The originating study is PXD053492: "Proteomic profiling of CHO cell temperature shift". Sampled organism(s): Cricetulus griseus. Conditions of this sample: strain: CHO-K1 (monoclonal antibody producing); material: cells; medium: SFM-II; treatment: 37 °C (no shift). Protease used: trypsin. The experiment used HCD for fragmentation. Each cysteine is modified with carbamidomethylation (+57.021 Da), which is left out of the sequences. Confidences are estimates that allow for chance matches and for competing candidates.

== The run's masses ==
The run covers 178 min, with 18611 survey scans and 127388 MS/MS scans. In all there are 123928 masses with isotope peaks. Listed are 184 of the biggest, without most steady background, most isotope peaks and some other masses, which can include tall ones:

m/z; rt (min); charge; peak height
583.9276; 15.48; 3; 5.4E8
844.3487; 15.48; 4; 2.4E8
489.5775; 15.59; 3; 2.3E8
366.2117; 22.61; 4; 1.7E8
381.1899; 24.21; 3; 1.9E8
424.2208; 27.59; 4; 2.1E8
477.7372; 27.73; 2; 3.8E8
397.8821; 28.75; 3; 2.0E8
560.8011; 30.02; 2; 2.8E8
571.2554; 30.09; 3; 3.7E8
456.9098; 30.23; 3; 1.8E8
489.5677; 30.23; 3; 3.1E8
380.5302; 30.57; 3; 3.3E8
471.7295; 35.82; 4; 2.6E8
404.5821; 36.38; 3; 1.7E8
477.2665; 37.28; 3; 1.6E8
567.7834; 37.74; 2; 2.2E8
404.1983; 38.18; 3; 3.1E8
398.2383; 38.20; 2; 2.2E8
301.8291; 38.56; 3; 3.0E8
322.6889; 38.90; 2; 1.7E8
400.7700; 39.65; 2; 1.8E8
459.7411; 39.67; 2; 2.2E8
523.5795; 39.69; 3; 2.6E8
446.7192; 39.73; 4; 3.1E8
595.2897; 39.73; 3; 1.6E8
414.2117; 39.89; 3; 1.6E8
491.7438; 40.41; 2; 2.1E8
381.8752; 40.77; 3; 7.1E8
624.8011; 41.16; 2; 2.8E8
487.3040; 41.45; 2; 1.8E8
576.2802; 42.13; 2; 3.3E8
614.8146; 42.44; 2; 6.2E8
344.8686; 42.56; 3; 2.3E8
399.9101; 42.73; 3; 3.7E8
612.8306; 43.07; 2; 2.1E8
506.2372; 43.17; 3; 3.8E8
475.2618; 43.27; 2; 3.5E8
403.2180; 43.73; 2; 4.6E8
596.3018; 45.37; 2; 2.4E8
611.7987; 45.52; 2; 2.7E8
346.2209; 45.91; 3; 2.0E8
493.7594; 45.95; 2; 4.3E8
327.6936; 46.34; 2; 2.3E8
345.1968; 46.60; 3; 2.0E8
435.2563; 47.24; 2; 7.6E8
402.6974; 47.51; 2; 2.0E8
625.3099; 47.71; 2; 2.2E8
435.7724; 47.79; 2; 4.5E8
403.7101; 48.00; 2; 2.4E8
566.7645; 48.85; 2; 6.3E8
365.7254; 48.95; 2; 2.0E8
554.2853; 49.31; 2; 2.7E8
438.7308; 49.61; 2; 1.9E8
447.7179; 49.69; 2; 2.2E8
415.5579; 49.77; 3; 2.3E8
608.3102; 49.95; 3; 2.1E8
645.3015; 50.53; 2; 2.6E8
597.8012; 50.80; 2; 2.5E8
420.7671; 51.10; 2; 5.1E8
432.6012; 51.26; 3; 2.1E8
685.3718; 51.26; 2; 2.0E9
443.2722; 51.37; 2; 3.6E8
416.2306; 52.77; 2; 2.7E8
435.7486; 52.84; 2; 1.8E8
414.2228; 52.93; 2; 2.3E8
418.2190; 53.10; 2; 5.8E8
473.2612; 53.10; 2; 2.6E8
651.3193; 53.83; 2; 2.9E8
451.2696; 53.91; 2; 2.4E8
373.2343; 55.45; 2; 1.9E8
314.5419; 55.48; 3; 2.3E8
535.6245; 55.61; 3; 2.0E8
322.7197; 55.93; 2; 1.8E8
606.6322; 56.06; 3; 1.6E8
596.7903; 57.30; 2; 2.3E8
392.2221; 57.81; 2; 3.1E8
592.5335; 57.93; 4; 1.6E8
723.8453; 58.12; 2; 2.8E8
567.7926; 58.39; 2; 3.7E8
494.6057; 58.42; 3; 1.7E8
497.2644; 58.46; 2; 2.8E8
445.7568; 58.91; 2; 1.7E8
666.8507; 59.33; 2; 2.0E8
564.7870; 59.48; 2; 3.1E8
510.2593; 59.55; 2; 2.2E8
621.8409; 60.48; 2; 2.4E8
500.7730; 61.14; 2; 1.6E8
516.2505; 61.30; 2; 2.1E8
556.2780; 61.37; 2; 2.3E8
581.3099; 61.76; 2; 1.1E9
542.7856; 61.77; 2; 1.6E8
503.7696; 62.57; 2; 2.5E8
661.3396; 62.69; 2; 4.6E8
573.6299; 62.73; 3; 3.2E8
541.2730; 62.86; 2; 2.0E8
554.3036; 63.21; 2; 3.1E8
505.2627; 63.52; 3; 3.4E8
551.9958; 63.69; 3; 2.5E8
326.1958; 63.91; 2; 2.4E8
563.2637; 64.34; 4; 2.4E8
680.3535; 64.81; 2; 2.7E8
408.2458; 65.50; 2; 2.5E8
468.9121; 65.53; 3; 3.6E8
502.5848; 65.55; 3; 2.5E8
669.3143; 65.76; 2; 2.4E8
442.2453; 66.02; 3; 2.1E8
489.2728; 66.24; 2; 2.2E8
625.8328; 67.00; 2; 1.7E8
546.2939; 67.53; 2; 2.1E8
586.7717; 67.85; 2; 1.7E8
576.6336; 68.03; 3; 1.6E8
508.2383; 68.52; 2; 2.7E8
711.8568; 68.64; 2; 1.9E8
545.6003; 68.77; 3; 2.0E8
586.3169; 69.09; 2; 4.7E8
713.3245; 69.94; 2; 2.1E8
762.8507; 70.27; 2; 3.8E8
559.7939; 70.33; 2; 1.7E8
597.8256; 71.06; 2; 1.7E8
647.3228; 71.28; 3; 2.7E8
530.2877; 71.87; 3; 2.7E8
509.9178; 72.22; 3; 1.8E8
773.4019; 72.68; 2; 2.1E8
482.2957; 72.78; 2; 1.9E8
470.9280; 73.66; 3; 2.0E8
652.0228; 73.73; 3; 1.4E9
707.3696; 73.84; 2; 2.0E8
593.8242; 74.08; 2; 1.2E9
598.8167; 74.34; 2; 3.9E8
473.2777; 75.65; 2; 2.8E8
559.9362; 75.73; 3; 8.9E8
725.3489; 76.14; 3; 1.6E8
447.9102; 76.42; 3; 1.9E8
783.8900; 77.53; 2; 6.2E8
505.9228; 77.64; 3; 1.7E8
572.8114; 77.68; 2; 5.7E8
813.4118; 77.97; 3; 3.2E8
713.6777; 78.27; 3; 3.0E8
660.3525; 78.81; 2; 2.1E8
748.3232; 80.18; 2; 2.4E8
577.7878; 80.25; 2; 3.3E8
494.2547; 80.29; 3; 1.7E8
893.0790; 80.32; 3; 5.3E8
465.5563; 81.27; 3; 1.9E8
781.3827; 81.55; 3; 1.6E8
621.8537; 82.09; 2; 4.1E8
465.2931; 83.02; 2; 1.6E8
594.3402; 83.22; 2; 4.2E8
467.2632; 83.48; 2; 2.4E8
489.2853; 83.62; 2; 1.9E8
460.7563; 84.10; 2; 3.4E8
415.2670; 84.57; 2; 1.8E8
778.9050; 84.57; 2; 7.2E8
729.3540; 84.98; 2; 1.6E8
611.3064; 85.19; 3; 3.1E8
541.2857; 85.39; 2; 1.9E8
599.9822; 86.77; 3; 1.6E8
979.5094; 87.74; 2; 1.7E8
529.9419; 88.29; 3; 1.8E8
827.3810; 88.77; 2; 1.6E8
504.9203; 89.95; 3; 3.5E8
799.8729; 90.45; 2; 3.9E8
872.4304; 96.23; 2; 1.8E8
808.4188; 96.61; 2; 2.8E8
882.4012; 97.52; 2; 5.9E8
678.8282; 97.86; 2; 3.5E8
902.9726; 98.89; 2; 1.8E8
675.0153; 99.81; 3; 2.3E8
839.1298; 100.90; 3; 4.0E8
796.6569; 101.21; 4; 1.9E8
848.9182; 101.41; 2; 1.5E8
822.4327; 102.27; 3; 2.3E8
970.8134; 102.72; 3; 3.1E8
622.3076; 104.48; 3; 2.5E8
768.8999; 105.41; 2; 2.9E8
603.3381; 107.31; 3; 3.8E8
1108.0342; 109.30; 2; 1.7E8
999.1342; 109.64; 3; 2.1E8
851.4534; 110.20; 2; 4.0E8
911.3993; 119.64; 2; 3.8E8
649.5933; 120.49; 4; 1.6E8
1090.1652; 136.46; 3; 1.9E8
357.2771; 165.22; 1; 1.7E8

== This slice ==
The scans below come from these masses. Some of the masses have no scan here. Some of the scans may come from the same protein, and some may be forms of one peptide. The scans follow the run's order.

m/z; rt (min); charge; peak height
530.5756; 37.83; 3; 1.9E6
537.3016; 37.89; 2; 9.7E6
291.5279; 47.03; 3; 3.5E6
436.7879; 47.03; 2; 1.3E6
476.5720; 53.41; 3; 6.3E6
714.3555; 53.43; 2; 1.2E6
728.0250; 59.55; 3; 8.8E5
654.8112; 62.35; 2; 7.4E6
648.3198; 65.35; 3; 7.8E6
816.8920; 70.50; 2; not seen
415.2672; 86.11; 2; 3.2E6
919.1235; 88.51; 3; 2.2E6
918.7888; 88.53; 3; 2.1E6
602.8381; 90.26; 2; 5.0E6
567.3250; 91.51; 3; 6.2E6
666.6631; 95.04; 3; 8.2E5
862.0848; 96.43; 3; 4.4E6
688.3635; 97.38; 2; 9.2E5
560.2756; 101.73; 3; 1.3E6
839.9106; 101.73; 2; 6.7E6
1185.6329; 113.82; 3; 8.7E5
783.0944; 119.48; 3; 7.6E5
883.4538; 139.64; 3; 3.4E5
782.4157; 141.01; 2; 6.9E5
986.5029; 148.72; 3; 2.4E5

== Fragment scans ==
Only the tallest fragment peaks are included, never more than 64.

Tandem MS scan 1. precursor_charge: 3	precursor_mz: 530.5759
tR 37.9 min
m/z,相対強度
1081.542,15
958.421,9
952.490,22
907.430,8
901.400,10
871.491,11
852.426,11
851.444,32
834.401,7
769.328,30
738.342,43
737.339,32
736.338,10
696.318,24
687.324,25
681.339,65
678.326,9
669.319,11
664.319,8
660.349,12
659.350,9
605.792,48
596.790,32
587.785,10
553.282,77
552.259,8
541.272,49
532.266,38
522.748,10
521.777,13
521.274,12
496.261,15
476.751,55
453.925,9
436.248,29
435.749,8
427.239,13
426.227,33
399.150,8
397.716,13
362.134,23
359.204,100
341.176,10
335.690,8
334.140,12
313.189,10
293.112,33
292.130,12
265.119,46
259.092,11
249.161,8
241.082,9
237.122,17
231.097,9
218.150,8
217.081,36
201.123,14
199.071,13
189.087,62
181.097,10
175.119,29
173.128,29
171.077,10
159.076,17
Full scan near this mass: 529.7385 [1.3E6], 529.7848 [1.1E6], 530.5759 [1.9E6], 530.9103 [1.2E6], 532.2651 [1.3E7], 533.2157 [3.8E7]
Leading candidate: DTYEETGLQGHPSR (0.99)
Identified fragments: 159.076 is internal TG; 175.119 is y1; 189.087 is a2; 199.071 is b2-H2O; 217.081 is b2; 231.097 is internal ET; 237.122 is internal TY-CO; 241.082 is internal EE-H2O; 259.092 is internal EE; 265.119 is internal TY; 293.112 is internal YE; 341.176 is y6²⁺; 359.204 is y3; 362.134 is b3-H2O; 397.716 is y7²⁺; 426.227 is y8²⁺; 476.751 is y9²⁺; 496.261 is y4; 532.266 is y10-H2O²⁺; 541.272 is y10²⁺; 553.282 is y5; 596.790 is y11-H2O²⁺; 605.792 is y11²⁺; 664.319 is y6-NH3; 681.339 is y6; 687.324 is y12²⁺; 851.444 is y8; 952.490 is y9; 1081.542 is y10

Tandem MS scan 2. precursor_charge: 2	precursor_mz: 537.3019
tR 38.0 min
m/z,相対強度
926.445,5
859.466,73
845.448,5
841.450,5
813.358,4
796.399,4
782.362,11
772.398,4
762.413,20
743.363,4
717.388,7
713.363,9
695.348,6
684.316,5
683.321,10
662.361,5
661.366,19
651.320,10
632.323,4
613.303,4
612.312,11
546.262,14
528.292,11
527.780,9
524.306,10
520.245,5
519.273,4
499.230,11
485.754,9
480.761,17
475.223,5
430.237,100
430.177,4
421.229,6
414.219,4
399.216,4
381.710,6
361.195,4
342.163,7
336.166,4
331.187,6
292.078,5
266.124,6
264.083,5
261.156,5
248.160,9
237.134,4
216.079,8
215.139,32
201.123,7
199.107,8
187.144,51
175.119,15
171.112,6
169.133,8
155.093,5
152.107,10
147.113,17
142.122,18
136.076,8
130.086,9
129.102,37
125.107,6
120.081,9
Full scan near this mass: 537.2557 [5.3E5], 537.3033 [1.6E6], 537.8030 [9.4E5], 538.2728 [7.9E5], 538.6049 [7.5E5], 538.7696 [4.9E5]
Leading candidate: unassigned

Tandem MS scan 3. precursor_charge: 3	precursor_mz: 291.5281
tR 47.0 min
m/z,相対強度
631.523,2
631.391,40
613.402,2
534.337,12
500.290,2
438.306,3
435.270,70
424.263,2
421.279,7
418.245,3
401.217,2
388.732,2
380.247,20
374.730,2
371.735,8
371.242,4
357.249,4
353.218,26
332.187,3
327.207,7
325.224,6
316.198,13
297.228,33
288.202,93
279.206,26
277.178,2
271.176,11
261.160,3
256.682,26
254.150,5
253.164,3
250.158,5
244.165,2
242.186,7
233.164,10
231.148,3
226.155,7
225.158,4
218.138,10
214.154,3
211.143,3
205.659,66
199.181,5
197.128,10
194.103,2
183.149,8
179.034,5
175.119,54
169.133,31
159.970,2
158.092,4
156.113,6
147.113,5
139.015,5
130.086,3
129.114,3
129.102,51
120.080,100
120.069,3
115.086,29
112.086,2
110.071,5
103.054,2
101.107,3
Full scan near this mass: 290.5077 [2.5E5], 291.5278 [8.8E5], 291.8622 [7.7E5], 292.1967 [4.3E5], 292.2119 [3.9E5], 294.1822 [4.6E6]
Leading candidate: LKPVFIR (0.99)
Identified fragments: 101.107 is immonium K; 112.086 is immonium R-NH3; 120.080 is immonium F; 129.114 is immonium R; 158.092 is y1-NH3; 169.133 is internal PV-CO; 175.119 is y1; 197.128 is internal PV; 211.143 is b4-NH3²⁺; 218.138 is y3²⁺; 225.158 is b2-NH3; 226.155 is internal KP; 233.164 is internal FI-CO; 242.186 is b2; 261.160 is internal FI; 271.176 is y2-NH3; 288.202 is y2; 316.198 is y5²⁺; 325.224 is internal KPV; 371.735 is y6-NH3²⁺; 380.247 is y6²⁺; 418.245 is y3-NH3; 421.279 is b4-NH3; 435.270 is y3; 438.306 is b4; 534.337 is y4; 631.391 is y5

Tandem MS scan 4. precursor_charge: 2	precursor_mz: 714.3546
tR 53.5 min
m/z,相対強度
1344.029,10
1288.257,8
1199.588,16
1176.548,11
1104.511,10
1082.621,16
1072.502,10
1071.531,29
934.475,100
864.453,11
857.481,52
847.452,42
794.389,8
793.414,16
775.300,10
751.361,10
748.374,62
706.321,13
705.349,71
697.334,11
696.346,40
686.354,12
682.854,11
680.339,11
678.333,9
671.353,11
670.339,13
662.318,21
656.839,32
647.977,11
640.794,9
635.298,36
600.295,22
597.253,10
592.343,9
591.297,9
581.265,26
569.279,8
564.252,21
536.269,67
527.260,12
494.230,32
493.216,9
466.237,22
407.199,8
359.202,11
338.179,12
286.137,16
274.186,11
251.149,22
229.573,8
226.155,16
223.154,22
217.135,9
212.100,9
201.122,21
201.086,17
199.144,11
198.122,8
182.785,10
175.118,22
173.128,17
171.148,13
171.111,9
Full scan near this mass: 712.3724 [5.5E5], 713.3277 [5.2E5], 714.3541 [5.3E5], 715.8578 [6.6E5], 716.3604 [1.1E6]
Leading candidate: DLGAHSVLAASCAR (0.99)
Identified fragments: 171.111 is internal LG; 175.118 is y1; 201.122 is a2; 286.137 is b3; 466.237 is a5; 493.216 is y4; 494.230 is b5; 527.260 is y10-H2O²⁺; 536.269 is y10²⁺; 564.252 is y5; 581.265 is b6; 591.297 is y12-H2O²⁺; 600.295 is y12²⁺; 635.298 is y6; 656.839 is y13²⁺; 662.318 is b7-H2O; 680.339 is b7; 705.349 is precursor-H2O²⁺; 748.374 is y7; 793.414 is b8; 847.452 is y8; 864.453 is b9; 934.475 is y9; 1071.531 is y10; 1199.588 is y12

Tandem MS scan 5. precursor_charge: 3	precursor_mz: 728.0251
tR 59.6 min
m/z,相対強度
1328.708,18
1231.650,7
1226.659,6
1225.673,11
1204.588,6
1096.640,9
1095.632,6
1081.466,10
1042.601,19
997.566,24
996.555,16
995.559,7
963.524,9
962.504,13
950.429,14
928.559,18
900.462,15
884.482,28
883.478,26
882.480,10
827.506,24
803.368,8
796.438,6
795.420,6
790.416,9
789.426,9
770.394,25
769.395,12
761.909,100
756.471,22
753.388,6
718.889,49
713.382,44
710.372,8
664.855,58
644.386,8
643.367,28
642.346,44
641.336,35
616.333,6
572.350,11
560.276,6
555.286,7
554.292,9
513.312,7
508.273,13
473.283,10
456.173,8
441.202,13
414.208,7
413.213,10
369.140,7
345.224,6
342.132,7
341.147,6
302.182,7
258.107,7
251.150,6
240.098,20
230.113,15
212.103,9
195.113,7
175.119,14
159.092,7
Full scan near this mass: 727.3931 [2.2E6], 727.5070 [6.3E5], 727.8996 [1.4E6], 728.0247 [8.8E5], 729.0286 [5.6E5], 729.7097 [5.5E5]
Leading candidate: EQESWPPPPATPGASHPAAVR (0.90)
Identified fragments: 159.092 is immonium W; 175.119 is y1; 230.113 is a2; 240.098 is b2-H2O; 258.107 is b2; 345.224 is y3; 369.140 is b3-H2O; 456.173 is b4-H2O; 513.312 is y5; 616.333 is y13²⁺; 664.855 is y14²⁺; 713.382 is y15²⁺; 753.388 is y16-NH3²⁺; 761.909 is y16²⁺; 962.504 is y10; 1231.650 is y13; 1328.708 is y14
Further peaks fit a co-eluting peptide: QTEVLLQPNPSAR (2+, m/z 726.89): 641.336 is y6; 769.395 is y7; 882.480 is y8; 995.559 is y9

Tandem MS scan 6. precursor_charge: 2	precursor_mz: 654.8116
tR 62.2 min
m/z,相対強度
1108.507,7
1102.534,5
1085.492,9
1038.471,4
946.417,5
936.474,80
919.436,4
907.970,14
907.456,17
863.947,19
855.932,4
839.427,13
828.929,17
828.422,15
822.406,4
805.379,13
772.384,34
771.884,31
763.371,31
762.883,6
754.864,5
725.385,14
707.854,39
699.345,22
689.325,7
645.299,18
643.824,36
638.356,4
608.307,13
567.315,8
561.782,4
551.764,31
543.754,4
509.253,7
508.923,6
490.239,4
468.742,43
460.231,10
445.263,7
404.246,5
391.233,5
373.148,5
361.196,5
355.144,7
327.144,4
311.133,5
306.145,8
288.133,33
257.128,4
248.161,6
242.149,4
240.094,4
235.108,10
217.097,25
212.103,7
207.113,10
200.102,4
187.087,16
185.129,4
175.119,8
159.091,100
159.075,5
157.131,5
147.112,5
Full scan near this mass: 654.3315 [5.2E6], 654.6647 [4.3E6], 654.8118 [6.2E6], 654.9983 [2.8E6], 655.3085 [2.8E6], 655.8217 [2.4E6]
Leading candidate: EGWPNSAYGVTK (0.99)
Identified fragments: 147.112 is y1; 159.075 is a2; 159.091 is immonium W; 248.161 is y2; 355.144 is b3-H2O; 373.148 is b3; 404.246 is y4; 460.231 is y9-NH3²⁺; 468.742 is y9²⁺; 561.782 is y10²⁺; 567.315 is y5; 638.356 is y6; 725.385 is y7; 822.406 is y8-NH3; 839.427 is y8; 919.436 is y9-NH3; 936.474 is y9

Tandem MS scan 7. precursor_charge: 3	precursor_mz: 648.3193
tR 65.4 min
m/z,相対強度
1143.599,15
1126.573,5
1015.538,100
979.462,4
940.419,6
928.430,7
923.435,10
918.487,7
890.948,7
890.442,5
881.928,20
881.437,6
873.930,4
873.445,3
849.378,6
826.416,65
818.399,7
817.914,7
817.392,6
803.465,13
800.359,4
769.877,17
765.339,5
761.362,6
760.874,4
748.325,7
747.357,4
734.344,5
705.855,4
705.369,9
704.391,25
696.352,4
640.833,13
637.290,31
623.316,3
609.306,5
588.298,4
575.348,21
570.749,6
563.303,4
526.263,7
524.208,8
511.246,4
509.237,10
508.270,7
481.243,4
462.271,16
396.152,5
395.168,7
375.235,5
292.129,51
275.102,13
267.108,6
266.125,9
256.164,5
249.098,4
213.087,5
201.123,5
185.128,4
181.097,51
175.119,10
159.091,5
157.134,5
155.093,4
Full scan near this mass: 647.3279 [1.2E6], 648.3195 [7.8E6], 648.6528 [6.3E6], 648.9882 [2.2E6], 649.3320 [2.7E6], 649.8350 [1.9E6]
Leading candidate: YQIEEHQPDVELSTVR (0.99)
Identified fragments: 175.119 is y1; 201.123 is internal LS; 213.087 is internal PD; 249.098 is internal EH-H2O; 266.125 is internal HQ; 267.108 is internal EH; 275.102 is b2-NH3; 292.129 is b2; 375.235 is y3; 395.168 is internal EHQ; 396.152 is internal EEH; 462.271 is y4; 508.270 is y9²⁺; 509.237 is internal IEEH; 524.208 is internal EEHQ; 563.303 is y10-H2O²⁺; 570.749 is b9²⁺; 575.348 is y5; 640.833 is y11²⁺; 696.352 is y12-H2O²⁺; 704.391 is y6; 760.874 is y13-H2O²⁺; 761.362 is y13-NH3²⁺; 769.877 is y13²⁺; 800.359 is b6; 803.465 is y7; 817.914 is y14-NH3²⁺; 826.416 is y14²⁺; 881.437 is y15-H2O²⁺; 881.928 is y15-NH3²⁺; 890.442 is y15²⁺; 890.948 is y15²⁺+i; 918.487 is y8; 1015.538 is y9; 1126.573 is y10-NH3; 1143.599 is y10

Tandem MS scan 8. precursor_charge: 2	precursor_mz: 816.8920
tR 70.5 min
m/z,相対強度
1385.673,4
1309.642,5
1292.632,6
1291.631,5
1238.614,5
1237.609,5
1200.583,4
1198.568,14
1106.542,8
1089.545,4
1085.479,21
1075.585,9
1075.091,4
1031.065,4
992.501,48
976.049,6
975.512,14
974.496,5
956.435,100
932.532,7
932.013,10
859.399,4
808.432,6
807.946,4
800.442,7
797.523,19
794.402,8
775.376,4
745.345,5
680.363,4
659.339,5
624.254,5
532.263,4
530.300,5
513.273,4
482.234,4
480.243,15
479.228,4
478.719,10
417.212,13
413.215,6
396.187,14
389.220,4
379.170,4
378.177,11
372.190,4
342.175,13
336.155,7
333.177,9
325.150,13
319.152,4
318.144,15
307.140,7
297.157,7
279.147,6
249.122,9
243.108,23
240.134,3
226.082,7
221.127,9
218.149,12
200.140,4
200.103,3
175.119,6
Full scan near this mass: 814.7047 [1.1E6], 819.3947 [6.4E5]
Leading candidate: TFSVLEPGGPGGCAQR (0.99)
Identified fragments: 175.119 is y1; 221.127 is a2; 249.122 is b2; 318.144 is b3-H2O; 336.155 is b3; 417.212 is b4-H2O; 478.719 is y10²⁺; 530.300 is b5-H2O; 659.339 is b6-H2O; 745.345 is y7; 859.399 is y9; 956.435 is y10; 1085.479 is y11; 1198.568 is y12

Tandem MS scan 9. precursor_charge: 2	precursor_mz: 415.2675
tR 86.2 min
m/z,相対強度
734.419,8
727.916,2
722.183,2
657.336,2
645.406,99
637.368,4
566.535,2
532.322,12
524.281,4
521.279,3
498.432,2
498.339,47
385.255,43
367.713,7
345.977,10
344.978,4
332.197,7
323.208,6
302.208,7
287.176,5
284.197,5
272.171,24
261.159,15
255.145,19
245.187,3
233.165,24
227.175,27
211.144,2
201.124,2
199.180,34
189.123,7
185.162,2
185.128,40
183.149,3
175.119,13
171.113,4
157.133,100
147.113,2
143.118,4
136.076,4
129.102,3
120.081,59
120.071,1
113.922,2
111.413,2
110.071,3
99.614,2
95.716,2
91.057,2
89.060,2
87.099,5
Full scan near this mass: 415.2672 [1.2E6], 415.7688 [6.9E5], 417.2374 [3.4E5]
Leading candidate: ALFLIPR (0.70); alternatively other (0.30)
Identified fragments: 120.081 is immonium F; 157.133 is a2; 175.119 is y1; 183.149 is internal IP-CO; 185.128 is b2; 199.180 is internal LI-CO; 211.144 is internal IP; 227.175 is internal LI; 233.165 is internal LF-CO; 255.145 is y2-NH3; 261.159 is internal LF; 272.171 is y2; 323.208 is y5²⁺; 332.197 is b3; 385.255 is y3; 498.339 is y4; 645.406 is y5

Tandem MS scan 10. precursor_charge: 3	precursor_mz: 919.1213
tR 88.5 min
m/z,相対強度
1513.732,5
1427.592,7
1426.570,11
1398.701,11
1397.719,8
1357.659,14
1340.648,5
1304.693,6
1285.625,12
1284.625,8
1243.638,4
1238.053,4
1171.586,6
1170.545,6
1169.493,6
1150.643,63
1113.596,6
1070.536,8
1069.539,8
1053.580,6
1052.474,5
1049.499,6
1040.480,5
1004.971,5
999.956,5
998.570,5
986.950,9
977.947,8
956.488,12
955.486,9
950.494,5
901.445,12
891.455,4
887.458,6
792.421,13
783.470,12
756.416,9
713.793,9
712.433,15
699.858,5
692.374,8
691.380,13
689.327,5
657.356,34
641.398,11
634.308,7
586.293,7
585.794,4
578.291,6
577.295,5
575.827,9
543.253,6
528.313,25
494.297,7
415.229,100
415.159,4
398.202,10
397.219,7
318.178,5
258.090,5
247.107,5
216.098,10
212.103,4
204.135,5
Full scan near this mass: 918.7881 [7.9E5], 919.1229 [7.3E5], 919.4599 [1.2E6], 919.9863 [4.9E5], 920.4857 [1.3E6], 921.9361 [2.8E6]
Leading candidate: KGSFSALTYNTNIDEDNTAALLPNGK as its M+1 isotope (0.45); alternatively KGSFSALTYNTN[Deamidated]IDEDNTAALLPNGK (0.25); alternatively KGSFSALTYN[Deamidated]TNIDEDNTAALLPNGK (0.15); alternatively other (0.15)
Identified fragments for the leading candidate: 204.135 is y2; 212.103 is internal PN; 216.098 is internal NT; 318.178 is y3; 397.219 is y4-H2O; 398.202 is y4-NH3; 415.229 is y4; 528.313 is y5; 578.291 is b6; 585.794 is b11²⁺; 586.293 is b11²⁺+i; 634.308 is b12-NH3²⁺; 641.398 is y6; 691.380 is b7; 712.433 is y7; 783.470 is y8; 792.421 is b8; 955.486 is b9; 956.488 is b9+i; 977.947 is b18-NH3²⁺; 998.570 is y10; 1069.539 is b10; 1070.536 is b10+i; 1113.596 is y11; 1284.625 is b12; 1285.625 is b12+i; 1340.648 is y13-NH3; 1357.659 is y13; 1397.719 is b13

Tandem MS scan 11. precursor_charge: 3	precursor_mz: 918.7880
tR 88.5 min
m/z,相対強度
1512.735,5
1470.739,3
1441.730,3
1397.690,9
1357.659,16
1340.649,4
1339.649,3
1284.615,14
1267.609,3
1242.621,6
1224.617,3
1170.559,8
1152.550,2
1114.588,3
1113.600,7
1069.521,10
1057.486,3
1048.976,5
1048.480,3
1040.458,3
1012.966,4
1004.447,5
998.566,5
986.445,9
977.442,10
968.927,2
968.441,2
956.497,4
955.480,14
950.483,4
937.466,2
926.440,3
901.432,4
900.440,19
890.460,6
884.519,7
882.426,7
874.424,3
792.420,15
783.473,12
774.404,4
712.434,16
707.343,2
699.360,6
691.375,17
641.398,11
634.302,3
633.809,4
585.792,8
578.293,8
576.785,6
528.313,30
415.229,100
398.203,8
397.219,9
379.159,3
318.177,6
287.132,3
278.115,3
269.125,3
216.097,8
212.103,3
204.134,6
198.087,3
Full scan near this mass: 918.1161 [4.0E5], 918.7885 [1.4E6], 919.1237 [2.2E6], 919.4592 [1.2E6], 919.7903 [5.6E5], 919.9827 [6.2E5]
Leading candidate: KGSFSALTYNTNIDEDNTAALLPNGK (0.99)
Identified fragments: 198.087 is internal NT-H2O; 204.134 is y2; 212.103 is internal PN; 216.097 is internal NT; 269.125 is internal PNG; 278.115 is internal YN; 287.132 is internal NTA; 318.177 is y3; 379.159 is internal TYN; 397.219 is y4-H2O; 398.203 is y4-NH3; 415.229 is y4; 528.313 is y5; 576.785 is b11-H2O²⁺; 578.293 is b6; 585.792 is b11²⁺; 633.809 is b12-H2O²⁺; 634.302 is b12-NH3²⁺; 641.398 is y6; 691.375 is b7; 699.360 is b13²⁺; 712.434 is y7; 774.404 is b8-H2O; 783.473 is y8; 792.420 is b8; 884.519 is y9; 900.440 is y17²⁺; 937.466 is b9-H2O; 955.480 is b9; 977.442 is b18-H2O²⁺; 986.445 is b18²⁺; 998.566 is y10; 1012.966 is b19-H2O²⁺; 1048.480 is b20-H2O²⁺; 1048.976 is b20-NH3²⁺; 1057.486 is b20²⁺; 1069.521 is b10; 1113.600 is y11; 1152.550 is b11-H2O; 1170.559 is b11; 1224.617 is y12-H2O; 1242.621 is y12; 1267.609 is b12-NH3; 1284.615 is b12; 1339.649 is y13-H2O; 1340.649 is y13-NH3; 1357.659 is y13; 1397.690 is b13; 1470.739 is y14; 1512.735 is b14

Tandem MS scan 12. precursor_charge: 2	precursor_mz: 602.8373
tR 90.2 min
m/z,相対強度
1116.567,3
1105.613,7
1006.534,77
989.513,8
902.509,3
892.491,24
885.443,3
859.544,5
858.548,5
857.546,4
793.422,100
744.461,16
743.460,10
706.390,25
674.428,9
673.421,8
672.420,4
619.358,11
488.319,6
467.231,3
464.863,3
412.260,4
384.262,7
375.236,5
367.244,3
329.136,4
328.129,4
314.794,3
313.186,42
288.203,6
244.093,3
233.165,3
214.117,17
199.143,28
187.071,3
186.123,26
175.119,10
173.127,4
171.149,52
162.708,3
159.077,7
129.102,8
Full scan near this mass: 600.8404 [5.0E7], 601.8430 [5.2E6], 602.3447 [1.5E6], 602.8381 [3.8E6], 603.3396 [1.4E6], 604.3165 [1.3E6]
Leading candidate: VVNVSSMLSLR (0.99)
Identified fragments: 171.149 is a2; 175.119 is y1; 186.123 is internal VN-CO; 199.143 is b2; 214.117 is internal VN; 288.203 is y2; 313.186 is b3; 375.236 is y3; 384.262 is a4; 412.260 is b4; 488.319 is y4; 619.358 is y5; 706.390 is y6; 793.422 is y7; 892.491 is y8; 989.513 is y9-NH3; 1006.534 is y9; 1105.613 is y10

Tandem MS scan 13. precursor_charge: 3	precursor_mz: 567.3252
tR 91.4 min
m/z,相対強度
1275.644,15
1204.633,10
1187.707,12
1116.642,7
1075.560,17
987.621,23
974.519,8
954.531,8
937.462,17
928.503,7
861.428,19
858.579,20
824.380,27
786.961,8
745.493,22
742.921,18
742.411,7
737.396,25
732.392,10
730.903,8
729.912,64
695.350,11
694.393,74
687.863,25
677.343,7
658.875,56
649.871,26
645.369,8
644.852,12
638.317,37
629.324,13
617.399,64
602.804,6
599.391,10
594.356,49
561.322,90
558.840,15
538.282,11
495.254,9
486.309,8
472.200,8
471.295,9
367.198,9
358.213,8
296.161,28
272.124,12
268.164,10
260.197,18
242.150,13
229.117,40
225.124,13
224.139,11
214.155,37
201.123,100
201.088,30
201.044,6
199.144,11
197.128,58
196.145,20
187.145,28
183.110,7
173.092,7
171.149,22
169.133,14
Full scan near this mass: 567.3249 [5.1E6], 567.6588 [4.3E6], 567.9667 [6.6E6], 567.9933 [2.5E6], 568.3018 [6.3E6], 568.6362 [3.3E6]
Leading candidate: QLAAEAEELKPLFLK (0.99)
Identified fragments: 173.092 is internal AE-CO; 201.088 is internal AE; 214.155 is a2; 224.139 is b2-H2O; 225.124 is b2-NH3; 242.150 is b2; 260.197 is y2; 272.124 is internal AAE; 296.161 is b3-NH3; 358.213 is internal PLF; 367.198 is b4-NH3; 471.295 is internal PLFL; 486.309 is internal KPLF; 495.254 is b5-H2O; 558.840 is y9²⁺; 561.322 is precursor-H2O³⁺; 594.356 is y10²⁺; 617.399 is y5; 649.871 is y11-H2O²⁺; 658.875 is y11²⁺; 694.393 is y12²⁺; 729.912 is y13²⁺; 745.493 is y6; 824.380 is b8-H2O; 858.579 is y7; 937.462 is b9-H2O; 987.621 is y8; 1187.707 is y10
Further peaks fit a co-eluting peptide: DIVVAETLEDLDKNK (3+, m/z 567.97): 229.117 is b2; 732.392 is y6; 861.428 is y7; 974.519 is y8; 1075.560 is y9; 1275.644 is y11

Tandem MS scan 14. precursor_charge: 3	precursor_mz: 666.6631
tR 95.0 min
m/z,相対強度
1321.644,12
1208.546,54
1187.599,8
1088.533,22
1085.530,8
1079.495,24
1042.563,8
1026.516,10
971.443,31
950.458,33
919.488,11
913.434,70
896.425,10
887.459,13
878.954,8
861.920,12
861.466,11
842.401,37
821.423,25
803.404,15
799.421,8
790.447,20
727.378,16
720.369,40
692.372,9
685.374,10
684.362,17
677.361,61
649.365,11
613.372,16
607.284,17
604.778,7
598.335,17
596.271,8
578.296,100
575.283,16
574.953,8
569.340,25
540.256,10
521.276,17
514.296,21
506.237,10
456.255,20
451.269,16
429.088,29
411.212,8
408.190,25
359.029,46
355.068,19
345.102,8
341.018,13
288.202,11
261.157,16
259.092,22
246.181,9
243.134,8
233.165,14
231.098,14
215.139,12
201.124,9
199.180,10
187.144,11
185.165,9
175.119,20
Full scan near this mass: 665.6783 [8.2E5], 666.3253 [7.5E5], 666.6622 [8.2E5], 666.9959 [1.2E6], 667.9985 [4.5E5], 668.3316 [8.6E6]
Leading candidate: FRSDTITEEELVGLM[Oxidation]NK (0.99)
Identified fragments: 187.144 is internal TI-CO; 215.139 is internal TI; 231.098 is internal TE; 243.134 is internal EL; 259.092 is internal EE; 261.157 is y2; 408.190 is y3; 411.212 is b7²⁺; 506.237 is b4; 514.296 is y5-CH4SO; 521.276 is y4; 540.256 is b9²⁺; 578.296 is y5; 596.271 is b10-NH3²⁺; 604.778 is b10²⁺; 607.284 is b5; 613.372 is y6-CH4SO; 677.361 is y6; 692.372 is a6; 720.369 is b6; 790.447 is y7; 803.404 is b7-H2O; 821.423 is b7; 919.488 is y8; 950.458 is b8; 1079.495 is b9; 1208.546 is b10; 1321.644 is b11
Further peaks fit a co-eluting peptide: RGEIIDNDLEDEFYLR (3+, m/z 666.32): 175.119 is y1; 288.202 is y2; 451.269 is y3; 456.255 is b4; 569.340 is b5; 598.335 is y4; 727.378 is y5; 842.401 is y6; 913.434 is b8; 971.443 is y7

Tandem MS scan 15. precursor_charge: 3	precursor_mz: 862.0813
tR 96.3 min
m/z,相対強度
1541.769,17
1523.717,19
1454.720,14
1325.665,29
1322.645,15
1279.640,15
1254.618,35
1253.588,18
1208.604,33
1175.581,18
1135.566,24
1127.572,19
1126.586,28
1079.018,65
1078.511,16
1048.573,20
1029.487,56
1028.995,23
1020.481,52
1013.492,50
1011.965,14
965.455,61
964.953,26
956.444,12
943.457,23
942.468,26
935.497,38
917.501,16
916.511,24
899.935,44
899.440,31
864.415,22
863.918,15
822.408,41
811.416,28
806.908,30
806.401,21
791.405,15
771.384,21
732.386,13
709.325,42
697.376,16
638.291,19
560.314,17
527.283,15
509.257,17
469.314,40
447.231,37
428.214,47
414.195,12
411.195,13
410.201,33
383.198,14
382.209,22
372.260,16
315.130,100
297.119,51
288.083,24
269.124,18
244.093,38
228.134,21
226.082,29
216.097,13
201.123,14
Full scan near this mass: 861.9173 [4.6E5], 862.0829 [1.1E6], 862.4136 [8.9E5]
Leading candidate: ENALVQMADASQ[Deamidated]AQLAMNHLSGQR (0.85); alternatively ENALVQMADASQAQ[Deamidated]LAMNHLSGQR (0.10)
Identified fragments for the leading candidate: 201.123 is internal LS; 216.097 is a2; 226.082 is b2-H2O; 228.134 is internal VQ; 244.093 is b2; 297.119 is b3-H2O; 315.130 is b3; 410.201 is b4-H2O; 411.195 is b4-NH3; 428.214 is b4; 447.231 is y4; 527.283 is b5; 560.314 is y5; 697.376 is y6; 771.384 is y14²⁺; 806.908 is y15²⁺; 811.416 is y7; 864.415 is y16²⁺; 899.935 is y17²⁺; 942.468 is y8; 956.444 is y18-H2O²⁺; 965.455 is y18²⁺; 1013.492 is y9; 1020.481 is y19-H2O²⁺; 1029.487 is y19²⁺; 1079.018 is y20²⁺; 1126.586 is y10; 1135.566 is y21²⁺; 1254.618 is y11; 1325.665 is y12; 1454.720 is y13; 1523.717 is y14-H2O; 1541.769 is y14

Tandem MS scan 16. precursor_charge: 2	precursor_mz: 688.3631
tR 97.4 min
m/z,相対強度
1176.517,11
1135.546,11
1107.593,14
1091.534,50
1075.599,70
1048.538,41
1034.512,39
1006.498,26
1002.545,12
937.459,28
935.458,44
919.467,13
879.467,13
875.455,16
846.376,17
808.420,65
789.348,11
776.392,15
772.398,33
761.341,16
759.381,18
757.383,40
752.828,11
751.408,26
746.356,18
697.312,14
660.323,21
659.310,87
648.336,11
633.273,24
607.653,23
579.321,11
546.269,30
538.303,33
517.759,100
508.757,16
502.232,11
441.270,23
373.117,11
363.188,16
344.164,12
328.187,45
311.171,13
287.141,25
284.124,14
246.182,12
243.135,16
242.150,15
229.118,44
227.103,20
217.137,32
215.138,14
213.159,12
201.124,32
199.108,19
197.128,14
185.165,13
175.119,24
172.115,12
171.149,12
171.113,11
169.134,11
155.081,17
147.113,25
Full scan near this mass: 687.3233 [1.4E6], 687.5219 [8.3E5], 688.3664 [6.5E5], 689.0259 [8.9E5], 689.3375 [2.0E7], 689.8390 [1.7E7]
Leading candidate: DLVLYLPSQDGR (0.99)
Identified fragments: 175.119 is y1; 201.124 is a2; 229.118 is b2; 328.187 is b3; 441.270 is b4; 659.310 is y6; 772.398 is y7; 935.458 is y8; 1048.538 is y9

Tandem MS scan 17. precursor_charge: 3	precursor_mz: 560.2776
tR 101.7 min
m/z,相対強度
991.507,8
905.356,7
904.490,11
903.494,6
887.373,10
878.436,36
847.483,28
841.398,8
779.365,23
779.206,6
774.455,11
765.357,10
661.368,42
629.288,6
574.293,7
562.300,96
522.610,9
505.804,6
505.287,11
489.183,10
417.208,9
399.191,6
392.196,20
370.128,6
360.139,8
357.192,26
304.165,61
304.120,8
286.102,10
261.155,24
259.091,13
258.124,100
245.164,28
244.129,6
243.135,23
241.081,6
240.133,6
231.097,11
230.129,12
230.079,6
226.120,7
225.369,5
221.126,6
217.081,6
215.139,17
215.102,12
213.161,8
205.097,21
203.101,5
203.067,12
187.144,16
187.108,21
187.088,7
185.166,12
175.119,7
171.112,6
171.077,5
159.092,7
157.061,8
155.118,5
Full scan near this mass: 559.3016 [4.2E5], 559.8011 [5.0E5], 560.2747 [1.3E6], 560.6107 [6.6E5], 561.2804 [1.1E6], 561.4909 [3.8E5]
Leading candidate: SDTITEEELVGLMNK (0.99)
Identified fragments: 203.067 is b2; 244.129 is y2-NH3; 261.155 is y2; 286.102 is b3-H2O; 304.120 is b3; 360.139 is internal TEE; 392.196 is y3; 399.191 is b4-H2O; 489.183 is internal TEEE; 505.287 is y4; 562.300 is y5; 629.288 is b6-H2O; 661.368 is y6; 774.455 is y7; 887.373 is b8-H2O; 903.494 is y8; 905.356 is b8

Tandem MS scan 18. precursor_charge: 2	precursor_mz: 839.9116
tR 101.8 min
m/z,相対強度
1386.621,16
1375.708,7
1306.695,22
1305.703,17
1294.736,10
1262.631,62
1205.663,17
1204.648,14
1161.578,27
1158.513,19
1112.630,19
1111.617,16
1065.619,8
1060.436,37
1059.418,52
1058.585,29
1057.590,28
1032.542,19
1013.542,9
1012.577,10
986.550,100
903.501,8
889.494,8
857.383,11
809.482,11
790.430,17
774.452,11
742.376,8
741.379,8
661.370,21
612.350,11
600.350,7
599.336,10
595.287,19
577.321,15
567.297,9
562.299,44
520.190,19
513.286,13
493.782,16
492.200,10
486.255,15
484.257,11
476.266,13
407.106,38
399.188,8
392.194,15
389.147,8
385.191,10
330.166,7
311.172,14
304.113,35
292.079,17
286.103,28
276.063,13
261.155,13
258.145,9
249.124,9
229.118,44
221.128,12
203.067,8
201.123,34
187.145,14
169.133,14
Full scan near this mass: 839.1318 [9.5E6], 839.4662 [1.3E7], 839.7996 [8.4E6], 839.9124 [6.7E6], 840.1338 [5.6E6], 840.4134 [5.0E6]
The same neutral mass as scan 17, in a different charge state and at about the same time. The peaks in common include scan 17's b2, b3, y2, y3, y5, y6, y7 and y8.
Leading candidate: SDTITEEELVGLMNK (0.99)
Identified fragments: 203.067 is b2; 261.155 is y2; 286.103 is b3-H2O; 304.113 is b3; 392.194 is y3; 399.188 is b4-H2O; 562.299 is y5; 661.370 is y6; 774.452 is y7; 903.501 is y8; 1032.542 is y9; 1161.578 is y10; 1262.631 is y11; 1375.708 is y12
Further peaks fit a co-eluting peptide: VETGVLKPGMVVTFAPVNVTTEVK (3+, m/z 839.13): 229.118 is b2; 330.166 is b3; 486.255 is b5; 577.321 is y5; 599.336 is b6; 790.430 is y7; 889.494 is y8; 986.550 is y9; 1057.590 is y10; 1111.617 is b11; 1204.648 is y11; 1305.703 is y12

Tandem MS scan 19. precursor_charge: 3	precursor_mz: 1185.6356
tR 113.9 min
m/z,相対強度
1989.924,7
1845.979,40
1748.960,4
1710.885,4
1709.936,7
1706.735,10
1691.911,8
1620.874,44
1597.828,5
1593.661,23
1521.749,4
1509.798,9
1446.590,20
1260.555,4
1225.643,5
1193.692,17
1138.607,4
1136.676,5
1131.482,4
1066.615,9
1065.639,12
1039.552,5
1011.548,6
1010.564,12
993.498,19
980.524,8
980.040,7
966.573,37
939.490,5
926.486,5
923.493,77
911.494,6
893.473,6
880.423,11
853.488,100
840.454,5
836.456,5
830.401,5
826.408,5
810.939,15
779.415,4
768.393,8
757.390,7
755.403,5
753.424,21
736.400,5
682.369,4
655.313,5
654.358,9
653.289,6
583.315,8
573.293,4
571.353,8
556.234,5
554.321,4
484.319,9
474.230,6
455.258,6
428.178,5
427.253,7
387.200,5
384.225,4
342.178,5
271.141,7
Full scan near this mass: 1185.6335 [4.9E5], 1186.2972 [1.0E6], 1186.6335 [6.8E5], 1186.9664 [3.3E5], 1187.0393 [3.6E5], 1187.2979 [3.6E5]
Leading candidate: AQAALQAVSAVQSGNLSLPGAPSNEGAVLPGQSPVLR (0.99)
Identified fragments: 271.141 is b3; 342.178 is b4; 384.225 is internal QAAL; 427.253 is y8²⁺; 428.178 is internal PSNE; 455.258 is b5; 484.319 is y4; 554.321 is y5-NH3; 556.234 is internal PSNEGA; 571.353 is y5; 583.315 is b6; 654.358 is b7; 736.400 is b8-NH3; 753.424 is b8; 810.939 is y16²⁺; 836.456 is y8-NH3; 840.454 is b9; 853.488 is y8; 893.473 is b10-H2O; 911.494 is b10; 923.493 is y19²⁺; 966.573 is y9; 980.040 is y20²⁺; 1010.564 is b11; 1065.639 is y10; 1136.676 is y11; 1138.607 is b12; 1193.692 is y12; 1225.643 is b13; 1509.798 is b16; 1620.874 is y16; 1691.911 is y17; 1709.936 is b18; 1748.960 is y18; 1845.979 is y19

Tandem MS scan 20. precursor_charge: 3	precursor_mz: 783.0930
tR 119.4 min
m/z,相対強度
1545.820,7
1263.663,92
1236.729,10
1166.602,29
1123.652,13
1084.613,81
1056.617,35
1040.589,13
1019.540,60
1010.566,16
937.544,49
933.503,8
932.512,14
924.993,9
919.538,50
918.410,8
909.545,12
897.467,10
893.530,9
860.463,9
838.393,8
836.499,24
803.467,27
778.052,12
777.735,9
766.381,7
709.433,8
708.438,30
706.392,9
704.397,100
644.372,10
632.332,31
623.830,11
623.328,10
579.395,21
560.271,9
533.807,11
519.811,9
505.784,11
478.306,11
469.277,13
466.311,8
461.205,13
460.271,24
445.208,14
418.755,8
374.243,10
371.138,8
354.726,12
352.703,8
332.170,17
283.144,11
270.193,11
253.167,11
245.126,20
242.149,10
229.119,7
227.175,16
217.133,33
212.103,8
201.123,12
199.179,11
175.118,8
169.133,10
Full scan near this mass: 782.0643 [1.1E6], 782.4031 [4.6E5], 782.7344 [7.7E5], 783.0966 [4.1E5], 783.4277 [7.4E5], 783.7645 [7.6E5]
Leading candidate: IRPVIEQTFPFSEVPEAFLK (0.99)
Identified fragments: 175.118 is b3-H2O²⁺; 201.123 is internal EV-CO; 229.119 is internal EV; 253.167 is b2-NH3; 270.193 is b2; 352.703 is y6²⁺; 354.726 is b6²⁺; 418.755 is b7²⁺; 445.208 is internal PEAF; 460.271 is b8-H2O²⁺; 461.205 is internal PFSE; 466.311 is b4; 469.277 is b8²⁺; 478.306 is y4; 533.807 is b9-H2O²⁺; 560.271 is internal PFSEV; 579.395 is b5; 623.328 is y11-H2O²⁺; 623.830 is y11-NH3²⁺; 632.332 is y11²⁺; 704.397 is y6; 708.438 is b6; 803.467 is y7; 836.499 is b7; 909.545 is a8; 919.538 is b8-H2O; 932.512 is y8; 937.544 is b8; 1019.540 is y9; 1056.617 is a9; 1084.613 is b9; 1166.602 is y10; 1263.663 is y11

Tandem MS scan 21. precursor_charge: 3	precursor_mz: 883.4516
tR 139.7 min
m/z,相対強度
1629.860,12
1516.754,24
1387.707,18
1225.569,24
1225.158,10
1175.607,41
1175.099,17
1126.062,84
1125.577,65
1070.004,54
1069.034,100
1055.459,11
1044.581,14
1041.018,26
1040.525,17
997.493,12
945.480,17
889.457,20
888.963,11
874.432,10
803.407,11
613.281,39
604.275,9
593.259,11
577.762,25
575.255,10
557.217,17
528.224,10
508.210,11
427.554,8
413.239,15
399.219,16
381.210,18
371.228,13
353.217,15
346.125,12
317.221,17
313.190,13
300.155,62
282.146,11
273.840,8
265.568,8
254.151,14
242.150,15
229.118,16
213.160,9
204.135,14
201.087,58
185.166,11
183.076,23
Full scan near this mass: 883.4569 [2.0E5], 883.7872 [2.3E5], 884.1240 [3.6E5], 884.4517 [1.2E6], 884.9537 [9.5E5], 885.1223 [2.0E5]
Leading candidate: EAVVLGSTDFLEDDIEKIVEELGK (0.99)
Identified fragments: 183.076 is b2-H2O; 185.166 is internal VL-CO; 201.087 is b2; 204.135 is y2; 213.160 is internal VL; 229.118 is internal DI; 282.146 is b3-H2O; 300.155 is b3; 317.221 is y3; 371.228 is a4; 381.210 is b4-H2O; 399.219 is b4; 888.963 is y15²⁺; 1040.525 is y18²⁺; 1041.018 is y18²⁺+i; 1044.581 is y9; 1069.034 is y19²⁺; 1125.577 is y20²⁺; 1175.099 is y21²⁺; 1175.607 is y21²⁺+i; 1387.707 is y12; 1516.754 is y13; 1629.860 is y14

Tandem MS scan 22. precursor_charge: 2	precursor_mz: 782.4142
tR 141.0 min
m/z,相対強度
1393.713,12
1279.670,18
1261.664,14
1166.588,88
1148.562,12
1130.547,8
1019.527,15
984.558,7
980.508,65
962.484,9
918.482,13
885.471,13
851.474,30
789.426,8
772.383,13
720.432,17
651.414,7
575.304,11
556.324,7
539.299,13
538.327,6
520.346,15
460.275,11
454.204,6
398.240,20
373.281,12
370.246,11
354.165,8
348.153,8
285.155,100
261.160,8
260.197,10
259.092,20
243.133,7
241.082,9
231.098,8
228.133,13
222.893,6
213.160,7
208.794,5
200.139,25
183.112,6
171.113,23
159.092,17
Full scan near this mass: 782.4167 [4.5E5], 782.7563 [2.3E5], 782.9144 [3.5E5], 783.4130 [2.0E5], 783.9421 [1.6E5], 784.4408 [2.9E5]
Leading candidate: GINLWEMAEFLLK (0.99)
Identified fragments: 159.092 is immonium W; 171.113 is b2; 200.139 is internal IN-CO; 228.133 is internal IN; 260.197 is y2; 261.160 is internal FL; 285.155 is b3; 348.153 is internal AEF; 370.246 is a4; 373.281 is y3; 398.240 is b4; 520.346 is y4; 720.432 is y6; 851.474 is y7; 980.508 is y8; 1148.562 is y9-H2O; 1166.588 is y9; 1261.664 is y10-H2O; 1279.670 is y10; 1393.713 is y11

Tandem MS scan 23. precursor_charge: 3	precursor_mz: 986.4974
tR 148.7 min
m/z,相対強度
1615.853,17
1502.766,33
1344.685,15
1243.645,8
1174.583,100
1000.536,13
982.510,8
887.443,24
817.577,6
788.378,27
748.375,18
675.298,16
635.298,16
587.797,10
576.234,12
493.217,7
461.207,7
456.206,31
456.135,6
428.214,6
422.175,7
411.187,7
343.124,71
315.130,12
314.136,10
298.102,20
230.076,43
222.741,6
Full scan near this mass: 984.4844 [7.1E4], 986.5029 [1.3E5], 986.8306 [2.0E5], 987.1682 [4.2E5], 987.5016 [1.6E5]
Leading candidate: [Acetyl]-ADNLPSEFDVIVIGTGLPESIIAAACSR (0.90)
Identified fragments: 230.076 is internal DN; 314.136 is internal PSE; 315.130 is a3; 343.124 is b3; 422.175 is y3; 428.214 is a4; 456.206 is b4; 493.217 is y4; 587.797 is y11²⁺; 635.298 is y6; 675.298 is internal PSEFDV; 748.375 is y7; 1174.583 is y11; 1344.685 is y13; 1502.766 is y15; 1615.853 is y16

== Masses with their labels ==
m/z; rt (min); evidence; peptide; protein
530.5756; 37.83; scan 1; DTYEETGLQGHPSR; Rpp40
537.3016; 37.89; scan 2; unknown; -
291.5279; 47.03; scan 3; LKPVFIR; Mfap1
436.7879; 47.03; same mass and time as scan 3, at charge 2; LKPVFIR; Mfap1
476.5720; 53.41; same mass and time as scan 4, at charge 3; DLGAHSVLAASCAR; Them6
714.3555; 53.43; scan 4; DLGAHSVLAASCAR; Them6
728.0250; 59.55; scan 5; EQESWPPPPATPGASHPAAVR; Nagpa
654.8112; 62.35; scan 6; EGWPNSAYGVTK; CHCR2
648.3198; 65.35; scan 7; YQIEEHQPDVELSTVR; Rpp40
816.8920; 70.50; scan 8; TFSVLEPGGPGGCAQR; Nagpa
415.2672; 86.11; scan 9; ALFLIPR (uncertain); Map4k4, if the peptide is right
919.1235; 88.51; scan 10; KGSFSALTYNTNIDEDNTAALLPNGK as its M+1 isotope (modification uncertain); Rpp40
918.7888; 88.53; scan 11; KGSFSALTYNTNIDEDNTAALLPNGK; Rpp40
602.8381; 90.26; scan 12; VVNVSSMLSLR; CHCR2
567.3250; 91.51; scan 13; QLAAEAEELKPLFLK; SOAT1
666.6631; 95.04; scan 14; FRSDTITEEELVGLM[Oxidation]NK; CHCR2
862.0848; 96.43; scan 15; ENALVQMADASQ[Deamidated]AQLAMNHLSGQR (site uncertain); Ptbp3
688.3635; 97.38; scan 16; DLVLYLPSQDGR; Sacs
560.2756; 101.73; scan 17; SDTITEEELVGLMNK; CHCR2
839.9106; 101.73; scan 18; SDTITEEELVGLMNK; CHCR2
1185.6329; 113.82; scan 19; AQAALQAVSAVQSGNLSLPGAPSNEGAVLPGQSPVLR; Ptbp3
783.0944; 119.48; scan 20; IRPVIEQTFPFSEVPEAFLK; Rtn4ip1
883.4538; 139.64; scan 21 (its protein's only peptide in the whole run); EAVVLGSTDFLEDDIEKIVEELGK; Desi2 (rests on one peptide)
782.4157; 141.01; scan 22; GINLWEMAEFLLK; Nagpa
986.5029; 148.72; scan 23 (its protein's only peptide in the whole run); [Acetyl]-ADNLPSEFDVIVIGTGLPESIIAAACSR; Rab proteins geranylgeranyltransferase component A (A0A8C2LLH5) (rests on one peptide)

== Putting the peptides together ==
- Scans 1, 7, 10 and 11: 3 peptides of Ribonuclease P 40 subunit (Rpp40, G3GZ25). These scans cover residues 89-114, 122-135 and 198-213 of its 361 residues.
- Scans 5, 8 and 22: 3 peptides of N-acetylglucosamine-1-phosphodiester alpha-N-acetylglucosaminidase (Nagpa, A0A8C2QPA0). These scans cover residues 60-80, 104-119 and 265-277 of its 517 residues.
- Scans 6, 12, 14, 17 and 18: 4 peptides of Carbonyl reductase (NADPH) (CHCR2, Q924V2). These scans cover residues 135-145, 158-174 and 187-198 of its 277 residues.
- Scans 15 and 19: 2 peptides of Polypyrimidine tract-binding protein 3 (Ptbp3, A0A8C2N1C7). These scans cover residues 149-185 and 398-421 of its 554 residues.